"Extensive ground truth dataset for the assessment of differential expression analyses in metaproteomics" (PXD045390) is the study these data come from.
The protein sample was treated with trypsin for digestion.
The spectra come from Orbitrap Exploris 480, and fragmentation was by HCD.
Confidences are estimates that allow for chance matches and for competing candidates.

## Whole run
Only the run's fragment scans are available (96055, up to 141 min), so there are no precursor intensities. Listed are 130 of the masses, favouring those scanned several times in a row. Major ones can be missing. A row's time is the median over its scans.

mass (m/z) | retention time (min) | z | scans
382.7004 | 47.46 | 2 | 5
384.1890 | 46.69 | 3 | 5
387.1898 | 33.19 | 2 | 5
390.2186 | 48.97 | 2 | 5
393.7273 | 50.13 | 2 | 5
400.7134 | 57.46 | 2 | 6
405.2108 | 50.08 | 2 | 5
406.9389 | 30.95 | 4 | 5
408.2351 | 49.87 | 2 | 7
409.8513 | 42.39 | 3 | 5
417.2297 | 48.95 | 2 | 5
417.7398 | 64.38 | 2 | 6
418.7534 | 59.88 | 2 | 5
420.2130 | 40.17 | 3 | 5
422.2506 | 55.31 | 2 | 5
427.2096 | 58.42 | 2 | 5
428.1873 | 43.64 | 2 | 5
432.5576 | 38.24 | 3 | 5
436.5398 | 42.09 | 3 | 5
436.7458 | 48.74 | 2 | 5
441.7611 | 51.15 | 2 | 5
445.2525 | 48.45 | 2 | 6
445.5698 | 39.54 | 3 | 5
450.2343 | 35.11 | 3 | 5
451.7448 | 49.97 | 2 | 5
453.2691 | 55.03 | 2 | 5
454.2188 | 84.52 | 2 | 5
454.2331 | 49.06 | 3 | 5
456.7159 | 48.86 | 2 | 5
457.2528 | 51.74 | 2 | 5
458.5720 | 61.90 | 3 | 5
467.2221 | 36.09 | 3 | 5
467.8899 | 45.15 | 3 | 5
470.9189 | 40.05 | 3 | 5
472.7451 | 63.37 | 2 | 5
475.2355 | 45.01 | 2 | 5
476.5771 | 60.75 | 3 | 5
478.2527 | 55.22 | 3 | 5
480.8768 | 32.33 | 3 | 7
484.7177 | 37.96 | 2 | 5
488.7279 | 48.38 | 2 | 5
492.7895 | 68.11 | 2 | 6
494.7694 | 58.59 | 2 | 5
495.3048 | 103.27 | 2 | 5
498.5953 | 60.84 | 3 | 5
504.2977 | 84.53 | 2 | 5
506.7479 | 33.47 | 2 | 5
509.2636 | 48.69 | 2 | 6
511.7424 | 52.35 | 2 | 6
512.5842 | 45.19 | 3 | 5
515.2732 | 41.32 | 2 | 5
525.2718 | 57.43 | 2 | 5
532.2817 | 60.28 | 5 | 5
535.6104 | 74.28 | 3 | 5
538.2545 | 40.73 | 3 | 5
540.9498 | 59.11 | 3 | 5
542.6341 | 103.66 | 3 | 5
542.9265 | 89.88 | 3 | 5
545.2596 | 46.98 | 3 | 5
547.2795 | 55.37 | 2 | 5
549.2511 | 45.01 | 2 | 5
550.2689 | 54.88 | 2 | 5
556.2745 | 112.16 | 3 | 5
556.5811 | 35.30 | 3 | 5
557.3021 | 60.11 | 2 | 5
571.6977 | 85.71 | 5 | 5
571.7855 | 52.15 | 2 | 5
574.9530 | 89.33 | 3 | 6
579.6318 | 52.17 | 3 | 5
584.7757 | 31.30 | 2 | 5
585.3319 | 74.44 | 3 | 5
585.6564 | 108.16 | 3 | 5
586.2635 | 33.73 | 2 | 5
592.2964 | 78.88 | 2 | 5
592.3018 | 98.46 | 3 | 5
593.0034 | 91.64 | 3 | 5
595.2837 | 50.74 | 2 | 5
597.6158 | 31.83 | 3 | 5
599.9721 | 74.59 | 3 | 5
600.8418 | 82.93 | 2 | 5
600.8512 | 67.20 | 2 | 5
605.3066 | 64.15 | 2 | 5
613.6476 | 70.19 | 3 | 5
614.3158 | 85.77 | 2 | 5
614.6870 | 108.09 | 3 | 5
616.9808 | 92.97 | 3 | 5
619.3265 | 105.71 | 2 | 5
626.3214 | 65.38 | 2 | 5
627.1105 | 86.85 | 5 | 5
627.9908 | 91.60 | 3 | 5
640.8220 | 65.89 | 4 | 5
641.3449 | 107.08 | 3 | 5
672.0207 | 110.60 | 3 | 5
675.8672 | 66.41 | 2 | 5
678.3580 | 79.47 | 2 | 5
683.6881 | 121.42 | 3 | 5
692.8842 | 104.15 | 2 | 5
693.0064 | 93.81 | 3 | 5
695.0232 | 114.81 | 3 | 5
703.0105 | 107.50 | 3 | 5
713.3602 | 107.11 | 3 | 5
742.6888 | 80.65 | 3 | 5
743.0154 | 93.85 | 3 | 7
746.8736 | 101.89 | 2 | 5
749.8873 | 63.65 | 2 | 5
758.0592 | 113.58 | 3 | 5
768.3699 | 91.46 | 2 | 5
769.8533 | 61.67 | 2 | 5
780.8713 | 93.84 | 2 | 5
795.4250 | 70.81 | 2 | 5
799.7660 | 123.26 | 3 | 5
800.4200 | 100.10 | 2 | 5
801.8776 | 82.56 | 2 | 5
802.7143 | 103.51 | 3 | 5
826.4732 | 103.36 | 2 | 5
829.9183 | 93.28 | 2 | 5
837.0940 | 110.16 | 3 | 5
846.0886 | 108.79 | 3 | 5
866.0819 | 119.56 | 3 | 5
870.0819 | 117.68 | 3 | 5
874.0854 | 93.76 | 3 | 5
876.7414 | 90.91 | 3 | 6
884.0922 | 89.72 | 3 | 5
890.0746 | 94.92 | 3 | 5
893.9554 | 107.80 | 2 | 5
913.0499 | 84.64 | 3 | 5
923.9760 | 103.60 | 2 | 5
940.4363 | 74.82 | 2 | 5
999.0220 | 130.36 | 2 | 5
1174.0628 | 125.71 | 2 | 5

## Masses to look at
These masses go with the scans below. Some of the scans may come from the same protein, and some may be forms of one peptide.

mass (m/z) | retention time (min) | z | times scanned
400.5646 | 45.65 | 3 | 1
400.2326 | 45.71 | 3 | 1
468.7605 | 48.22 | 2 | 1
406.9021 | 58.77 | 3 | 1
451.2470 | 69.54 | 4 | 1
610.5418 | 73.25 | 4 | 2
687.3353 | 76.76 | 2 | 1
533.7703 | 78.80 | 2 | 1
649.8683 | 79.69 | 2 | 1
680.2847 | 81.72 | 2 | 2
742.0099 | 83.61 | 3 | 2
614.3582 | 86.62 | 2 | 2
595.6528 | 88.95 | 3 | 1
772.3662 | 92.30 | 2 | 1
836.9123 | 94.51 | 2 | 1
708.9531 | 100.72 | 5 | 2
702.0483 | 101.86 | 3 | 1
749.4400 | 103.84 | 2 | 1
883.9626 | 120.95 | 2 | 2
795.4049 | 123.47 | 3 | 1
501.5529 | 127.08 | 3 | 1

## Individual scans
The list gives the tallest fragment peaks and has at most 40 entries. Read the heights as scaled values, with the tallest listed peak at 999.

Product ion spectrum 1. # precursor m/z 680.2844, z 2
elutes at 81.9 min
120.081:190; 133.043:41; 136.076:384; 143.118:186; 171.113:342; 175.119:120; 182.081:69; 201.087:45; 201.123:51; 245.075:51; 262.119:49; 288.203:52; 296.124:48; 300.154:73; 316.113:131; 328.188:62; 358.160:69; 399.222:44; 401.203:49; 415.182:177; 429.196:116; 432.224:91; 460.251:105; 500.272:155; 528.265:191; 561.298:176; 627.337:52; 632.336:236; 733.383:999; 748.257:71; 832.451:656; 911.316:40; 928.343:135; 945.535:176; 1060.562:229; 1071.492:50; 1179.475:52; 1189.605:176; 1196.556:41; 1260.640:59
Interpreted peaks: 120.08 immonium F | 133.04 immonium C(cam) | 136.08 immonium Y | 143.12 a_2 | 171.11 b_2 | 182.08 y_1 | 296.12 y_2 | 432.22 b_4 | 911.32 y_9-NH3 | 928.34 y_9
Assignment: LGFNPGSGSSC[Carbamidomethyl]NY, probability 0.90
Apparently also in the isolation window: VAEDLVTATGLDR [z=2] - 175.12 y_1 | 300.15 b_3 | 415.18 b_4 | 460.25 y_4 | 528.27 b_5 | 561.30 y_5 | 627.34 b_6 | 632.34 y_6 | 733.38 y_7 | 832.45 y_8 | 945.54 y_9 | 1060.56 y_10 | 1189.61 y_11 | 1260.64 y_12

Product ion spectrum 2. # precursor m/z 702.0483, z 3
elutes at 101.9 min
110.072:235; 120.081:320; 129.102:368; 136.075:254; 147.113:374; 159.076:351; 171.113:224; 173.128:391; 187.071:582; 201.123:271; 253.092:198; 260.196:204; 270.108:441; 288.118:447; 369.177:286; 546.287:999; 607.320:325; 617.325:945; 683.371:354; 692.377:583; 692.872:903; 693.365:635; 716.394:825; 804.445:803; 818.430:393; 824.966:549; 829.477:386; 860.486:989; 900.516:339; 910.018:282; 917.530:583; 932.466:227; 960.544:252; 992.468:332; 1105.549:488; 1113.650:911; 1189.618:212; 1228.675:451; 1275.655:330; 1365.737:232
Interpreted peaks: 120.08 immonium F | 129.10 y_1-H2O | 147.11 y_1 | 546.29 y_6 | 617.33 y_7 | 716.39 y_8 | 829.48 y_9 | 900.52 y_10 | 992.47 b_10 | 1105.55 b_11 | 1275.66 b_13
Assignment: GADFSISKGEIVALVAPSGTGK, probability 0.90
Apparently also in the isolation window: GETVAGIIHDPVLGDTVTAIK [z=3] - 187.07 b_2 | 260.20 y_2 | 288.12 b_3 | 804.45 y_8 | 917.53 y_9 | 1113.65 y_11 | 1189.62 b_12 | 1228.68 y_12 | 1365.74 y_13

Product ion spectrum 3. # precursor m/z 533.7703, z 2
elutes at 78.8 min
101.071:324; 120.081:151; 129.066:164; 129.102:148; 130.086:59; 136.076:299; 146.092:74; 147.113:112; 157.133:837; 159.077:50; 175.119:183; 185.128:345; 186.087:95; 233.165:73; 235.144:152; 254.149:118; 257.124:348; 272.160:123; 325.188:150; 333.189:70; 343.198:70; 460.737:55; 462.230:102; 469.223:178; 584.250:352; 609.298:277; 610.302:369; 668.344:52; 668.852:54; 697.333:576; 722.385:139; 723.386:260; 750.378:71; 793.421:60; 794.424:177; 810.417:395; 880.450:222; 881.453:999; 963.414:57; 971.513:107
Interpreted peaks: 101.07 a_2 | 129.07 b_2 | 136.08 immonium Y | 175.12 y_1 | 257.12 b_3 | 460.74 y_7-H2O++ | 469.22 y_3 | 584.25 y_4 | 697.33 y_5 | 810.42 y_6
Assignment: AGQLLDYMR, probability 0.99
Apparently also in the isolation window: AISALFETGR [z=2] - 185.13 b_2 | 272.16 b_3 | 333.19 y_3 | 343.20 b_4 | 462.23 y_4 | 609.30 y_5 | 722.39 y_6 | 793.42 y_7 | 880.45 y_8

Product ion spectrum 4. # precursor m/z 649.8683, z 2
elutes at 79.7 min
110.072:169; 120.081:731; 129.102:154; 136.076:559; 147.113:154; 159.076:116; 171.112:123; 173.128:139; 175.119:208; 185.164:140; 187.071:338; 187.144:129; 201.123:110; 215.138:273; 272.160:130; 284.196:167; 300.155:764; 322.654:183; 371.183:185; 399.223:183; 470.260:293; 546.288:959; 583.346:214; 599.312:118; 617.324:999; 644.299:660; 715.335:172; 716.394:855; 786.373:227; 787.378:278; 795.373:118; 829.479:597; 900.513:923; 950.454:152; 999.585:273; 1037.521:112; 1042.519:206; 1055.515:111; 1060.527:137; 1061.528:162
Against scan 2, this peptide measures about 805.40 Da lighter. The peaks in common include scan 2's y_1, y_6, y_7, y_8, y_9 and y_10. Moved by the same mass: that scan's b_10 to 187.07 (b_2 here), b_11 to 300.16 (b_3 here), b_13 to 470.26 (b_5 here).
Interpreted peaks: 129.10 y_1-H2O | 147.11 y_1 | 159.08 a_2 | 171.11 int(VA) | 187.07 b_2 | 272.16 a_3 | 284.20 int(IVA) | 300.16 b_3 | 399.22 b_4 | 470.26 b_5 | 546.29 y_6 | 583.35 b_6 | 599.31 y_7-H2O | 617.32 y_7 | 716.39 y_8 | 829.48 y_9 | 900.51 y_10 | 999.59 y_11
Assignment: GEIVALVAPSGTGK, probability 0.99

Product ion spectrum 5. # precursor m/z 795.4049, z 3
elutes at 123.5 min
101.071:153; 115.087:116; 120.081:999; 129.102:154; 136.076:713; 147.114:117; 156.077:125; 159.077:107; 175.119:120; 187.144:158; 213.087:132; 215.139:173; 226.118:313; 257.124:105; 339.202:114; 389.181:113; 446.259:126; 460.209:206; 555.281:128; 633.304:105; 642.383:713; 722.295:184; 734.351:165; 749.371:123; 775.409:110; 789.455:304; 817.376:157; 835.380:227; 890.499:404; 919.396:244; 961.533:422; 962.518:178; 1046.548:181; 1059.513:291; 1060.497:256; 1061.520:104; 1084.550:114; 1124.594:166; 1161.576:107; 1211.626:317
Interpreted peaks: 101.07 immonium Q | 120.08 immonium F | 129.10 y_1-H2O | 136.08 immonium Y | 147.11 y_1 | 159.08 b_2 | 226.12 int(PQ) | 339.20 int(LPQ) | 389.18 b_4-H2O | 446.26 y_4 | 642.38 y_6 | 722.30 b_7 | 775.41 y_14++ | 789.46 y_7 | 817.38 b_8-H2O | 835.38 b_8 | 890.50 y_8 | 961.53 y_9 | 1060.50 b_10 | 1124.59 y_10 | 1211.63 y_11
Assignment: SAFTAEDLPQLSYATFPVLDAK, probability 0.99

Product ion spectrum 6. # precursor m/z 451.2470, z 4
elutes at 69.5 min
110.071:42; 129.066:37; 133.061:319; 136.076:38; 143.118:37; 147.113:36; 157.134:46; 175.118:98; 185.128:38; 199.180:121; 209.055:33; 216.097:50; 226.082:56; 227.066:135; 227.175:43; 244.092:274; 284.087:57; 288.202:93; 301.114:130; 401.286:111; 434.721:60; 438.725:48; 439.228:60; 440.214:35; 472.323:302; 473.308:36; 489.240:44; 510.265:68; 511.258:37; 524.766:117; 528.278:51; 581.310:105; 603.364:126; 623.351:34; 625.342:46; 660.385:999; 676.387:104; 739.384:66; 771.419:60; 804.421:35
Interpreted peaks: 110.07 immonium H | 175.12 y_1 | 216.10 b_2 | 438.73 y_7++ | 439.23 b_5-H2O | 440.21 b_5-NH3 | 510.27 b_6-H2O | 524.77 y_9++ | 528.28 b_6 | 581.31 y_10++ | 623.35 b_7-H2O | 625.34 y_5 | 739.38 y_6
Assignment: QSGLAALIATHNHELAR, probability 0.99
Apparently also in the isolation window: DQGMAILR [z=2] - 244.09 b_2 | 288.20 y_2 | 301.11 b_3 | 401.29 y_3 | 472.32 y_4 | 603.36 y_5 | 660.39 y_6

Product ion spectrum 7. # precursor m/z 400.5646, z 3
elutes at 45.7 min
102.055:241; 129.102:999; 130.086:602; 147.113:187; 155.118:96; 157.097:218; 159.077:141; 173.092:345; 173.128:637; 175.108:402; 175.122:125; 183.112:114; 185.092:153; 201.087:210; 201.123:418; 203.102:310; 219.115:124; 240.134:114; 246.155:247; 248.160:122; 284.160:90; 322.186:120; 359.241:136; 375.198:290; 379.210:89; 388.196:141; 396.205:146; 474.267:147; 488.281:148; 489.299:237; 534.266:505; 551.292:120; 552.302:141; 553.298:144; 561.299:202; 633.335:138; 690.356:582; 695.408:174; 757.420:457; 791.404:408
Interpreted peaks: 102.06 immonium E | 173.09 a_2 | 201.09 b_2 | 246.16 y_2 | 284.16 int(PVS) | 375.20 y_3 | 379.21 y_7++ | 474.27 y_4 | 561.30 y_5 | 757.42 y_7
Assignment: AEIKPVSVEAR with an M+1 precursor, probability 0.99

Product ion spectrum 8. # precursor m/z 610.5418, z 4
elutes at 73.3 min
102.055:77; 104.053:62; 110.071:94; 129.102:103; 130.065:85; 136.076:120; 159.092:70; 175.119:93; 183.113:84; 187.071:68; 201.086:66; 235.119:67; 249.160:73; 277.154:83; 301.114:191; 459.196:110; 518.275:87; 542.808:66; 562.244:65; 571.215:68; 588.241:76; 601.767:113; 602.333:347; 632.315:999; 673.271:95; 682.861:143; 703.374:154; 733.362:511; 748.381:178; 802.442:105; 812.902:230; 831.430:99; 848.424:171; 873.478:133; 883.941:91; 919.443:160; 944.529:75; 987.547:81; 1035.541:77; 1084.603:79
Interpreted peaks: 102.06 immonium E | 104.05 immonium M | 129.10 y_1-H2O | 632.32 y_16+++ | 673.27 b_6 | 682.86 y_11++ | 748.38 y_12++ | 812.90 y_13++ | 848.42 y_14++ | 883.94 y_15++
Assignment: QVSDDQAAEMVFRQEDLDKSK, probability 0.90
Apparently also in the isolation window: ADNWTPSSWR [z=2] - 175.12 y_1 | 187.07 b_2 | 301.11 b_3 | 588.24 b_5 | 733.36 y_6 | 919.44 y_7

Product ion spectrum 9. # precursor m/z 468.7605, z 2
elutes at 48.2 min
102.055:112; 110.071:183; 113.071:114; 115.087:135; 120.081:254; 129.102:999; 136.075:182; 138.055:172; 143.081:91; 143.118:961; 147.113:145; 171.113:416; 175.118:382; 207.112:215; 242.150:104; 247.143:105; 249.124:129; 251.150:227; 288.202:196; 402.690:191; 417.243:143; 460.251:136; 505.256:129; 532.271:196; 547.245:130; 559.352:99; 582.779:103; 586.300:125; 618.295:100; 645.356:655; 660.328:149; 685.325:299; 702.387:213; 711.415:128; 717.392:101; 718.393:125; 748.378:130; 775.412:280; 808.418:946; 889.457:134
Interpreted peaks: 102.06 immonium E | 136.08 immonium Y | 175.12 y_1 | 288.20 y_2 | 417.24 y_3 | 460.25 precursor-NH3++ | 532.27 y_4 | 645.36 y_5 | 808.42 y_6
Assignment: KYLDELR, probability 0.98

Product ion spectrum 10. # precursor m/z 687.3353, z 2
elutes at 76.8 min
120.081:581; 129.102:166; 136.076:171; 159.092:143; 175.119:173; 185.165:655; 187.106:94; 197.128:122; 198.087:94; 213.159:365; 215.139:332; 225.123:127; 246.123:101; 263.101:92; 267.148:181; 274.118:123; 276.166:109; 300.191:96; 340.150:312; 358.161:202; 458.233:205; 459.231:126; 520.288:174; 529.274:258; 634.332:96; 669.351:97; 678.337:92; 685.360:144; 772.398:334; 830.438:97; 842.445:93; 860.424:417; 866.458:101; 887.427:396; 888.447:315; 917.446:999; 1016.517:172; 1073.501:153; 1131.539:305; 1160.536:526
Interpreted peaks: 120.08 immonium F | 175.12 y_1 | 215.14 a_2 | 225.12 b_2-H2O | 340.15 b_3-H2O | 358.16 b_3 | 459.23 y_8++ | 520.29 y_4 | 634.33 y_5 | 678.34 precursor-H2O++ | 860.42 y_7 | 917.45 y_8 | 1016.52 y_9 | 1131.54 y_10
Assignment: EIDVGPENPTFR, probability 0.99
Apparently also in the isolation window: VISWDSGVAPEGR [z=2] - 213.16 b_2 | 300.19 b_3 | 458.23 y_4 | 529.27 y_5 | 685.36 y_7 | 772.40 y_8 | 887.43 y_9 | 1073.50 y_10 | 1160.54 y_11

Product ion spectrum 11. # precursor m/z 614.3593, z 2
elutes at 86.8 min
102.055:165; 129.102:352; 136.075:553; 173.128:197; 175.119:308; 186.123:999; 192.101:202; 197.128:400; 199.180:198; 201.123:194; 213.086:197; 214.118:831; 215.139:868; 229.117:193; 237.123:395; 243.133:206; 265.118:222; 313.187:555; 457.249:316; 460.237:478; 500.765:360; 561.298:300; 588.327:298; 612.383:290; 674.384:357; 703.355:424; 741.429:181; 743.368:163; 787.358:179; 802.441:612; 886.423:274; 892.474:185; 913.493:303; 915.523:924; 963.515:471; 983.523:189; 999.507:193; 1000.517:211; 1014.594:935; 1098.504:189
Interpreted peaks: 102.06 immonium E | 175.12 y_1 | 186.12 a_2 | 214.12 b_2 | 313.19 b_3 | 561.30 y_5 | 674.38 y_6 | 802.44 y_7 | 915.52 y_8 | 1014.59 y_9
Assignment: NVVLQLTGVER, probability 0.99
Apparently also in the isolation window: EIIDAELRSDVPDSPIDKGPMR [z=4] - 243.13 b_2 | 460.24 y_4 | 588.33 y_5 | 703.36 y_6 | 913.49 y_8 | 1000.52 y_9

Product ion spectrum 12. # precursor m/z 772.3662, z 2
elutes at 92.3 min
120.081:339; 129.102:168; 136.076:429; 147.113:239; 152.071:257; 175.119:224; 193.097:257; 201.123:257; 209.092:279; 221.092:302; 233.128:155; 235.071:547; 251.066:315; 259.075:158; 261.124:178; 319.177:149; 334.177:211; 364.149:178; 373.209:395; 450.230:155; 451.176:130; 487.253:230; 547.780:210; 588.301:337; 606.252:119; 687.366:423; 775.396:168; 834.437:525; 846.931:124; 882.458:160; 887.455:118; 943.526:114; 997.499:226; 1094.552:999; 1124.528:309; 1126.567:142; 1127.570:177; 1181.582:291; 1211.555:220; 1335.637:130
Interpreted peaks: no ion series assigned
Assignment: none found

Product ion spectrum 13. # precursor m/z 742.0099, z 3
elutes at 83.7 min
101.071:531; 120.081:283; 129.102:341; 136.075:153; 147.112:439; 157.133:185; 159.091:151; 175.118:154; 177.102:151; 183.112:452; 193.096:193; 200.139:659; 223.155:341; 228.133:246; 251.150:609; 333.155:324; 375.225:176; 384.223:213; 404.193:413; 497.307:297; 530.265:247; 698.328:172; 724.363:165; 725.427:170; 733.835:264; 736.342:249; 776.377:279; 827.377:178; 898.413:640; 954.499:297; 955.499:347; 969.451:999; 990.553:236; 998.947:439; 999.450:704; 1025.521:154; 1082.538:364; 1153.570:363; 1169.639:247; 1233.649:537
Interpreted peaks: 101.07 a_1 | 120.08 immonium F | 129.10 y_1-H2O | 147.11 y_1 | 200.14 a_2 | 228.13 b_2 | 375.23 y_3 | 736.34 precursor-NH3+++ | 776.38 y_13++ | 998.95 y_17++ | 999.45 y_17++ isotope
Assignment: QVSDDQAAEMVFRQEDLDK, probability 0.60

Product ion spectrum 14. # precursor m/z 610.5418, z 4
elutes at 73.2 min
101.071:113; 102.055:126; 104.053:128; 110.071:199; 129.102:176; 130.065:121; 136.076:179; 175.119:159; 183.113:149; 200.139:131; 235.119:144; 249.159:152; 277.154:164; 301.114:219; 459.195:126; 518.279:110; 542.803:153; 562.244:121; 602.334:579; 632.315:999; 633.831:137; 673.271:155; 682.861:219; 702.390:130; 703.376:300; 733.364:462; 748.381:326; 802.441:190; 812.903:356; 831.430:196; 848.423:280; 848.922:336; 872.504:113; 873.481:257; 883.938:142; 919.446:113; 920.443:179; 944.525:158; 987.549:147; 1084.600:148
Same precursor as scan 8 and at about the same time. The peaks in common include scan 8's b_6, y_11++, y_12++, y_13++, y_14++, y_15++ and y_16+++.
Interpreted peaks: 101.07 a_1 | 102.06 immonium E | 104.05 immonium M | 129.10 y_1-H2O | 200.14 a_2 | 632.32 y_16+++ | 673.27 b_6 | 682.86 y_11++ | 748.38 y_12++ | 812.90 y_13++ | 848.42 y_14++ | 848.92 y_14++ isotope | 883.94 y_15++
Assignment: QVSDDQAAEMVFRQEDLDKSK, probability 0.90

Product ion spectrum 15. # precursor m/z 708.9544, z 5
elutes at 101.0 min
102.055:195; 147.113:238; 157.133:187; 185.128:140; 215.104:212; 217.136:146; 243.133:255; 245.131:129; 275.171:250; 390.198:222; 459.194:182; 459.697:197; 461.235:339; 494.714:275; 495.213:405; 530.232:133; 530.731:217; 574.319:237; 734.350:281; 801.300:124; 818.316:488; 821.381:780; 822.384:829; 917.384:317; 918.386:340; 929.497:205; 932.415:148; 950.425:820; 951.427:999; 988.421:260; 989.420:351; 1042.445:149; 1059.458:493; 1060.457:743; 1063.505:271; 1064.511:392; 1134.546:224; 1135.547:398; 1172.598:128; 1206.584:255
Interpreted peaks: 147.11 y_1 | 932.42 b_7-H2O | 950.43 b_7 | 951.43 b_7 isotope | 1063.51 b_8 | 1064.51 b_8 isotope | 1134.55 y_10 | 1135.55 y_10 isotope
Assignment: M[Oxidation]NWKC[Carbamidomethyl]LTLTAAFAGMAAALPAQADQLDNIMSAK with an M+1 precursor, probability 0.50 / M[Oxidation]NWKC[Carbamidomethyl]LTLTAAFAGMAAALPAQADQLDN[Deamidated]IMSAK, probability 0.05

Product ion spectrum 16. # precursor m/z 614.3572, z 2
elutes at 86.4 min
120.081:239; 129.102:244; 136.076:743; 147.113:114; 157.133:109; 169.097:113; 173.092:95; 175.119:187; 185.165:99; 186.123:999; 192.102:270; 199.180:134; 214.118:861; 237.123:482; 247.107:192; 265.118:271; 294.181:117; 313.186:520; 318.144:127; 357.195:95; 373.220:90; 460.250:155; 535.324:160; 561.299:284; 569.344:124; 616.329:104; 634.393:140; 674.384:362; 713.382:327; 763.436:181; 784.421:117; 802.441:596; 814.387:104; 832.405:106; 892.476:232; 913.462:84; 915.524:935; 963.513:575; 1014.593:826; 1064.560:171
Same precursor as scan 11 and at about the same time. The peaks in common include scan 11's b_2, b_3, y_1, y_5, y_6, y_7, y_8 and y_9.
Interpreted peaks: 175.12 y_1 | 186.12 a_2 | 214.12 b_2 | 313.19 b_3 | 460.25 y_4 | 561.30 y_5 | 674.38 y_6 | 802.44 y_7 | 915.52 y_8 | 1014.59 y_9
Assignment: NVVLQLTGVER, probability 0.99
Apparently also in the isolation window: YTAEEVGAIFK [z=2] - 147.11 y_1 | 265.12 b_2 | 294.18 y_2 | 535.32 y_5 | 634.39 y_6 | 763.44 y_7 | 892.48 y_8 | 963.51 y_9 | 1064.56 y_10

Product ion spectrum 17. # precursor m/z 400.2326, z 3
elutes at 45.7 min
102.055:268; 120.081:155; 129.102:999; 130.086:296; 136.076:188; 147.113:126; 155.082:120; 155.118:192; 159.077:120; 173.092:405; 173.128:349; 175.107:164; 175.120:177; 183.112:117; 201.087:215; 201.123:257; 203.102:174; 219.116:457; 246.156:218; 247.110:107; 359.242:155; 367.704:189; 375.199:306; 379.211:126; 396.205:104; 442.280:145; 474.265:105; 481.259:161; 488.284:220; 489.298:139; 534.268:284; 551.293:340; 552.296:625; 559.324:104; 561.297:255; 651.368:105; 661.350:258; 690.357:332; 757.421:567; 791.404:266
Interpreted peaks: 102.06 immonium E | 173.09 a_2 | 175.12 y_1 | 201.09 b_2 | 246.16 y_2 | 375.20 y_3 | 379.21 y_7++ | 474.27 y_4 | 561.30 y_5 | 757.42 y_7
Assignment: AEIKPVSVEAR, probability 0.99

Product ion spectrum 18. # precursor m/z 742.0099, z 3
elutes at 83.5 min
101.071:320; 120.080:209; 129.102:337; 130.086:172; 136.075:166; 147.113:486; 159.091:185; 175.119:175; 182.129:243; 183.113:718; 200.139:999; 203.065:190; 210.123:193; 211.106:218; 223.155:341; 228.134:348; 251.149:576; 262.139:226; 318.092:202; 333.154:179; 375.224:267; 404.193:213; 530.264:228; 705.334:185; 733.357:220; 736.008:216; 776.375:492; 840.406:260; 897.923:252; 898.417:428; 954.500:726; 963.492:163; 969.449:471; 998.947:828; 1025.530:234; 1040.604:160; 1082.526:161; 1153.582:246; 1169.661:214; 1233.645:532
Interpreted peaks: 101.07 a_1 | 120.08 immonium F | 129.10 y_1-H2O | 130.09 y_1-NH3 | 147.11 y_1 | 200.14 a_2 | 203.07 int(SD) | 210.12 b_2-H2O | 211.11 b_2-NH3 | 228.13 b_2 | 262.14 y_2 | 318.09 int(SDD) | 375.22 y_3 | 705.33 y_11++ | 736.01 precursor-H2O+++ | 776.38 y_13++ | 840.41 y_14++ | 897.92 y_15++ | 898.42 y_15++ isotope | 998.95 y_17++
Assignment: QVSDDQAAEMVFRQEDLDK, probability 0.90

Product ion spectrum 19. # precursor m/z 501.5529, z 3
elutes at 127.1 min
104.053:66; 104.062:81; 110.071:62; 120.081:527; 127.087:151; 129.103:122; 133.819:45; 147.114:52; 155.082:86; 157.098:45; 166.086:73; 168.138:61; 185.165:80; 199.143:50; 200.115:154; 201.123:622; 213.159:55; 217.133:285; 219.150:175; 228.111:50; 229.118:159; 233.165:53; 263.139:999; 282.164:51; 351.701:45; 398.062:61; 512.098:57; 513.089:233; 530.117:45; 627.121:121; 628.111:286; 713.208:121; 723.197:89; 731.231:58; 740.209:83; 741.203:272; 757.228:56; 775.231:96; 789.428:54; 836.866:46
Interpreted peaks: no ion series assigned
Assignment: none found

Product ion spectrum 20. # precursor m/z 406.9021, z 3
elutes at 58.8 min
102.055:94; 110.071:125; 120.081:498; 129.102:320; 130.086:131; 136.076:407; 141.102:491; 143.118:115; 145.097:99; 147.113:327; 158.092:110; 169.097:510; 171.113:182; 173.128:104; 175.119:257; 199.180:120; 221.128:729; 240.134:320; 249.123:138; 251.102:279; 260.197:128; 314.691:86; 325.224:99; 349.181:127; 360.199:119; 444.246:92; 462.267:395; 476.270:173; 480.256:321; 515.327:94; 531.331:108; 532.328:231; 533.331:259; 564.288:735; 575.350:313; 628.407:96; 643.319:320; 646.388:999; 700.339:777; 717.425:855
Interpreted peaks: 102.06 immonium E | 129.10 y_1-H2O | 130.09 y_1-NH3 | 147.11 y_1 | 260.20 y_2 | 444.25 b_4 | 476.27 y_4 | 480.26 b_9++
Assignment: TDKVVSLSELK, probability 0.90

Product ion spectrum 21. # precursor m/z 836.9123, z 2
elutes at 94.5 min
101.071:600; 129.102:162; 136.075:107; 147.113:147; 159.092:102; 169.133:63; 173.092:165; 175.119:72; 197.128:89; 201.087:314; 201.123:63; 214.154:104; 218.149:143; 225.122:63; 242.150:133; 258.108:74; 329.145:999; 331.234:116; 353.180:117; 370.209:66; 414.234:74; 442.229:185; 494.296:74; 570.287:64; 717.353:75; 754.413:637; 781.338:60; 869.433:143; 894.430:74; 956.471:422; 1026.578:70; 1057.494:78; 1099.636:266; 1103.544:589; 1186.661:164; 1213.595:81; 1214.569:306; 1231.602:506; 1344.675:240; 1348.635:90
Interpreted peaks: 101.07 immonium Q | 129.10 y_1-H2O | 136.08 immonium Y | 147.11 y_1 | 173.09 a_2 | 201.09 b_2 | 201.12 y_2-NH3 | 214.15 int(QI-CO) | 218.15 y_2 | 242.15 int(QI) | 258.11 int(EQ) | 329.15 b_3 | 331.23 y_3 | 370.21 int(QIQ) | 414.23 a_4 | 442.23 b_4 | 494.30 y_4 | 570.29 b_5 | 717.35 b_6 | 754.41 y_6 | 869.43 y_7 | 956.47 y_8 | 1103.54 y_9 | 1213.60 y_10-H2O | 1214.57 y_10-NH3 | 1231.60 y_10 | 1344.68 y_11
Assignment: AEQIQFSDPYYLAK, probability 0.99

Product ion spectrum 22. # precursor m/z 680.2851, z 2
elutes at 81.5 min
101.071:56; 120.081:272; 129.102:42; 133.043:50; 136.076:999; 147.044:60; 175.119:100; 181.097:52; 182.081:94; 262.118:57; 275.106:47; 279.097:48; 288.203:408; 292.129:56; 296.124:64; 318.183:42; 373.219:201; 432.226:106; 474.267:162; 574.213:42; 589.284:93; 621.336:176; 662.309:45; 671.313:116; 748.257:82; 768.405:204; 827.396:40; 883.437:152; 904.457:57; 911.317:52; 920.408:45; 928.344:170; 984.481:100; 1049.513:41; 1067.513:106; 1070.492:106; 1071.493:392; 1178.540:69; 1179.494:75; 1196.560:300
Same precursor as scan 1 and at about the same time. Shared peaks include scan 1's b_4, y_1, y_2 and y_9.
Interpreted peaks: 120.08 immonium F | 133.04 immonium C(cam) | 136.08 immonium Y | 182.08 y_1 | 279.10 y_2-NH3 | 296.12 y_2 | 318.18 b_3 | 432.23 b_4 | 911.32 y_9-NH3 | 928.34 y_9
Assignment: LGFNPGSGSSC[Carbamidomethyl]NY, probability 0.90

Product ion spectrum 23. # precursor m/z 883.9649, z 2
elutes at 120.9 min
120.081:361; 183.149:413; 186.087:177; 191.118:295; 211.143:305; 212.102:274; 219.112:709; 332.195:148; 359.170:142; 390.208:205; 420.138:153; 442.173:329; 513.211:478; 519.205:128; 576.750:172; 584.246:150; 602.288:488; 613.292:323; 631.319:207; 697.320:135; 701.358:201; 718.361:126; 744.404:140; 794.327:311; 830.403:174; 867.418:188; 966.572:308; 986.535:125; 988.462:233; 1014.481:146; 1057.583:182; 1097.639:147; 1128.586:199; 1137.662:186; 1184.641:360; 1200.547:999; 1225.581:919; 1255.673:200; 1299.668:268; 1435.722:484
Interpreted peaks: 120.08 immonium F | 191.12 a_2 | 219.11 b_2 | 332.20 b_3 | 359.17 int(PNF) | 613.29 y_11++ | 697.32 y_6 | 718.36 y_13++ | 867.42 y_8 | 1014.48 y_9 | 1225.58 y_11 | 1435.72 y_13
Assignment: AFLPLPNFGLGYNESK, probability 0.45 / AFLPLPNFGIGYNESK, probability 0.45
Apparently also in the isolation window: C[Carbamidomethyl]MQVFQPNFALLPDSAEVPDGASR [z=3] - 390.21 y_4 | 420.14 b_3 | 519.21 b_4 | 602.29 y_6 | 701.36 y_7 | 794.33 b_6 | 830.40 y_8 | 988.46 y_10 | 1200.55 y_12

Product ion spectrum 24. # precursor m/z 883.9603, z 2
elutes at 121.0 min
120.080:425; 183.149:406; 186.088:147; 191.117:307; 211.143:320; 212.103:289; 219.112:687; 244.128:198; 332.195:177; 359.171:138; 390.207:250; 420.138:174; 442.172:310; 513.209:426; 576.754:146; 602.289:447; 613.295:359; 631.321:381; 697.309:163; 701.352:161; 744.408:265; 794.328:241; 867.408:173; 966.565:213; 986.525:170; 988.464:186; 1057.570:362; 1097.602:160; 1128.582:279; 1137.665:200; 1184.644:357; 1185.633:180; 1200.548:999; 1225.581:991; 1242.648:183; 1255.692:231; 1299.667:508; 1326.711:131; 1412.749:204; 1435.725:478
Interpreted peaks: 120.08 immonium F | 191.12 a_2 | 219.11 b_2 | 332.20 b_3 | 359.17 int(PNF) | 613.30 y_11++ | 697.31 y_6 | 867.41 y_8 | 1225.58 y_11 | 1435.73 y_13
Assignment: AFLPLPNFGLGYNESK, probability 0.45 / AFLPLPNFGIGYNESK, probability 0.45
Apparently also in the isolation window: C[Carbamidomethyl]MQVFQPNFALLPDSAEVPDGASR [z=3] - 390.21 y_4 | 420.14 b_3 | 602.29 y_6 | 701.35 y_7 | 794.33 b_6 | 988.46 y_10 | 1200.55 y_12

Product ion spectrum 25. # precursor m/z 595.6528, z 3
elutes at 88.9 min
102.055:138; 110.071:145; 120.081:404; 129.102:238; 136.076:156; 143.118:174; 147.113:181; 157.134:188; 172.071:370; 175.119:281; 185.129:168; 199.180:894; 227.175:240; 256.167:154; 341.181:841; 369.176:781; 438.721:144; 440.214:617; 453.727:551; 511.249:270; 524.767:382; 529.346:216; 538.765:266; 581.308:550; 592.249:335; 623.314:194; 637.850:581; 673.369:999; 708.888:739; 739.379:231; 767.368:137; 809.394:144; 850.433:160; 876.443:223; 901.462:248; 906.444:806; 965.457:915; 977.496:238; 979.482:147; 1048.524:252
Compared with scan 6, the neutral mass is about 17.02 Da lighter. The peaks in common include scan 6's y_1, y_6, y_7++, y_9++ and y_10++. Shifted by that mass: that scan's b_6 to 511.25.
Interpreted peaks: 102.06 immonium E | 110.07 immonium H | 157.13 int(LA-CO) | 175.12 y_1 | 185.13 int(LA) | 199.18 int(LI-CO) | 227.18 int(LI) | 256.17 int(LAA) | 341.18 a_4 | 369.18 b_4 | 438.72 y_7++ | 440.21 b_5 | 511.25 b_6 | 524.77 y_9++ | 581.31 y_10++ | 637.85 y_11++ | 673.37 y_12++ | 708.89 y_13++ | 739.38 y_6 | 876.44 y_7 | 977.50 y_8 | 1048.52 y_9
Assignment: [Gln->pyro-Glu]-QSGLAALIATHNHELAR, probability 0.99

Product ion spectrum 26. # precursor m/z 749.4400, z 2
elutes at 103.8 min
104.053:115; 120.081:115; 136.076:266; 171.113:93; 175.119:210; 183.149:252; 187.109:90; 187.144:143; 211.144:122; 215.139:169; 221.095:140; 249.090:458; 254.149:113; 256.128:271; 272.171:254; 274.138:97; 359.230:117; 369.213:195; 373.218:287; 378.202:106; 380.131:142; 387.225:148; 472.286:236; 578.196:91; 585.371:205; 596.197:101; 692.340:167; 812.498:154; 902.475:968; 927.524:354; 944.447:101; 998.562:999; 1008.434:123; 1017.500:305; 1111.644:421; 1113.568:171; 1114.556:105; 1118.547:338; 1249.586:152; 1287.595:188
Interpreted peaks: 175.12 y_1 | 187.11 b_2 | 256.13 b_3-H2O | 272.17 y_2 | 274.14 b_3 | 359.23 a_4 | 369.21 b_4-H2O | 373.22 y_3 | 387.23 b_4 | 472.29 y_4 | 585.37 y_5 | 812.50 y_7 | 927.52 y_8 | 998.56 y_9 | 1111.64 y_10
Assignment: VSSLIADNLIVTPR, probability 0.90
Apparently also in the isolation window: M[Oxidation]TMTDPLGDMLTR [z=2] - 249.09 b_2 | 380.13 b_3 | 692.34 y_6 | 902.48 y_8 | 1017.50 y_9 | 1118.55 y_10 | 1249.59 y_11

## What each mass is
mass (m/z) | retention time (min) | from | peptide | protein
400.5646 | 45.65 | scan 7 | AEIKPVSVEAR with an M+1 precursor | ABC transporter component (Q1M781)
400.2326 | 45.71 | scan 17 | AEIKPVSVEAR | ABC transporter component (Q1M781)
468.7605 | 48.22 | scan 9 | KYLDELR | Peptidylprolyl isomerase (Q1MIZ9)
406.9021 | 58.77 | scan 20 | TDKVVSLSELK | ABC transporter component (Q1M781)
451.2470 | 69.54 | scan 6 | QSGLAALIATHNHELAR | lolD
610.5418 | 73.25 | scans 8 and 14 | QVSDDQAAEMVFRQEDLDKSK | Peptidylprolyl isomerase (Q1MIZ9)
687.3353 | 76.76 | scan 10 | EIDVGPENPTFR | Oxidoreductase (Q1MI85)
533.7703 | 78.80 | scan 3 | AGQLLDYMR | lolD
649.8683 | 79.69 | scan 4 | GEIVALVAPSGTGK | lolD
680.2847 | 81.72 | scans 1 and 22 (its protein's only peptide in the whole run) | LGFNPGSGSSC[Carbamidomethyl]NY | Hypothetical exported protein (Q1MM39) (rests on one peptide)
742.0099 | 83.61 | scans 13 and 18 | QVSDDQAAEMVFRQEDLDK | Peptidylprolyl isomerase (Q1MIZ9)
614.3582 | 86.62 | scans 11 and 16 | NVVLQLTGVER | lolD
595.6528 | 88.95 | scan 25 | [Gln->pyro-Glu]-QSGLAALIATHNHELAR | lolD
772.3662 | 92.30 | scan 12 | unknown | -
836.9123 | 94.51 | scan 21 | AEQIQFSDPYYLAK | ABC transporter component (Q1M781)
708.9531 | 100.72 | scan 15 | M[Oxidation]NWKC[Carbamidomethyl]LTLTAAFAGMAAALPAQADQLDNIMSAK with an M+1 precursor (uncertain) | ABC transporter component (Q1M781), if the peptide is right
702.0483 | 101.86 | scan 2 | GADFSISKGEIVALVAPSGTGK | lolD
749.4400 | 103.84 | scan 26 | VSSLIADNLIVTPR | Oxidoreductase (Q1MI85)
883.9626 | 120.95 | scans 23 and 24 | AFLPLPNFGLGYNESK (I or L uncertain) | Oxidoreductase (Q1MI85)
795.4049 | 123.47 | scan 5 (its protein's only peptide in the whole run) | SAFTAEDLPQLSYATFPVLDAK | Solute-binding component of ABC transporter (Q1MEM9) (rests on one peptide)
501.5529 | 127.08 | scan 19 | unknown | -

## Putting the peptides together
- Scans 2, 3, 4, 6, 11, 16 and 25: 5 peptides of Lipoprotein-releasing system ATP-binding protein LolD (lolD, Q1MIJ4, Rhizobium johnstonii). These scans cover residues 4-14, 28-49, 127-135 and 195-211 of its 227 residues.
- Scans 7, 17, 20 and 21: 3 peptides of ABC transporter component (pRL100425, Q1M781, Rhizobium johnstonii). These scans cover residues 75-85, 108-121 and 263-273 of its 278 residues. Scan 15 may belong here too.
- Scans 8, 9, 14 and 18: 3 peptides of Peptidylprolyl isomerase (RL1566, Q1MIZ9, Rhizobium johnstonii). These scans cover residues 266-286 and 300-306 of its 314 residues. Scan 13 may belong here too.
- Scans 10, 23, 24 and 26: 3 peptides of Oxidoreductase (RL1830, Q1MI85, Rhizobium johnstonii). These scans cover residues 206-219 and 313-340 of its 389 residues.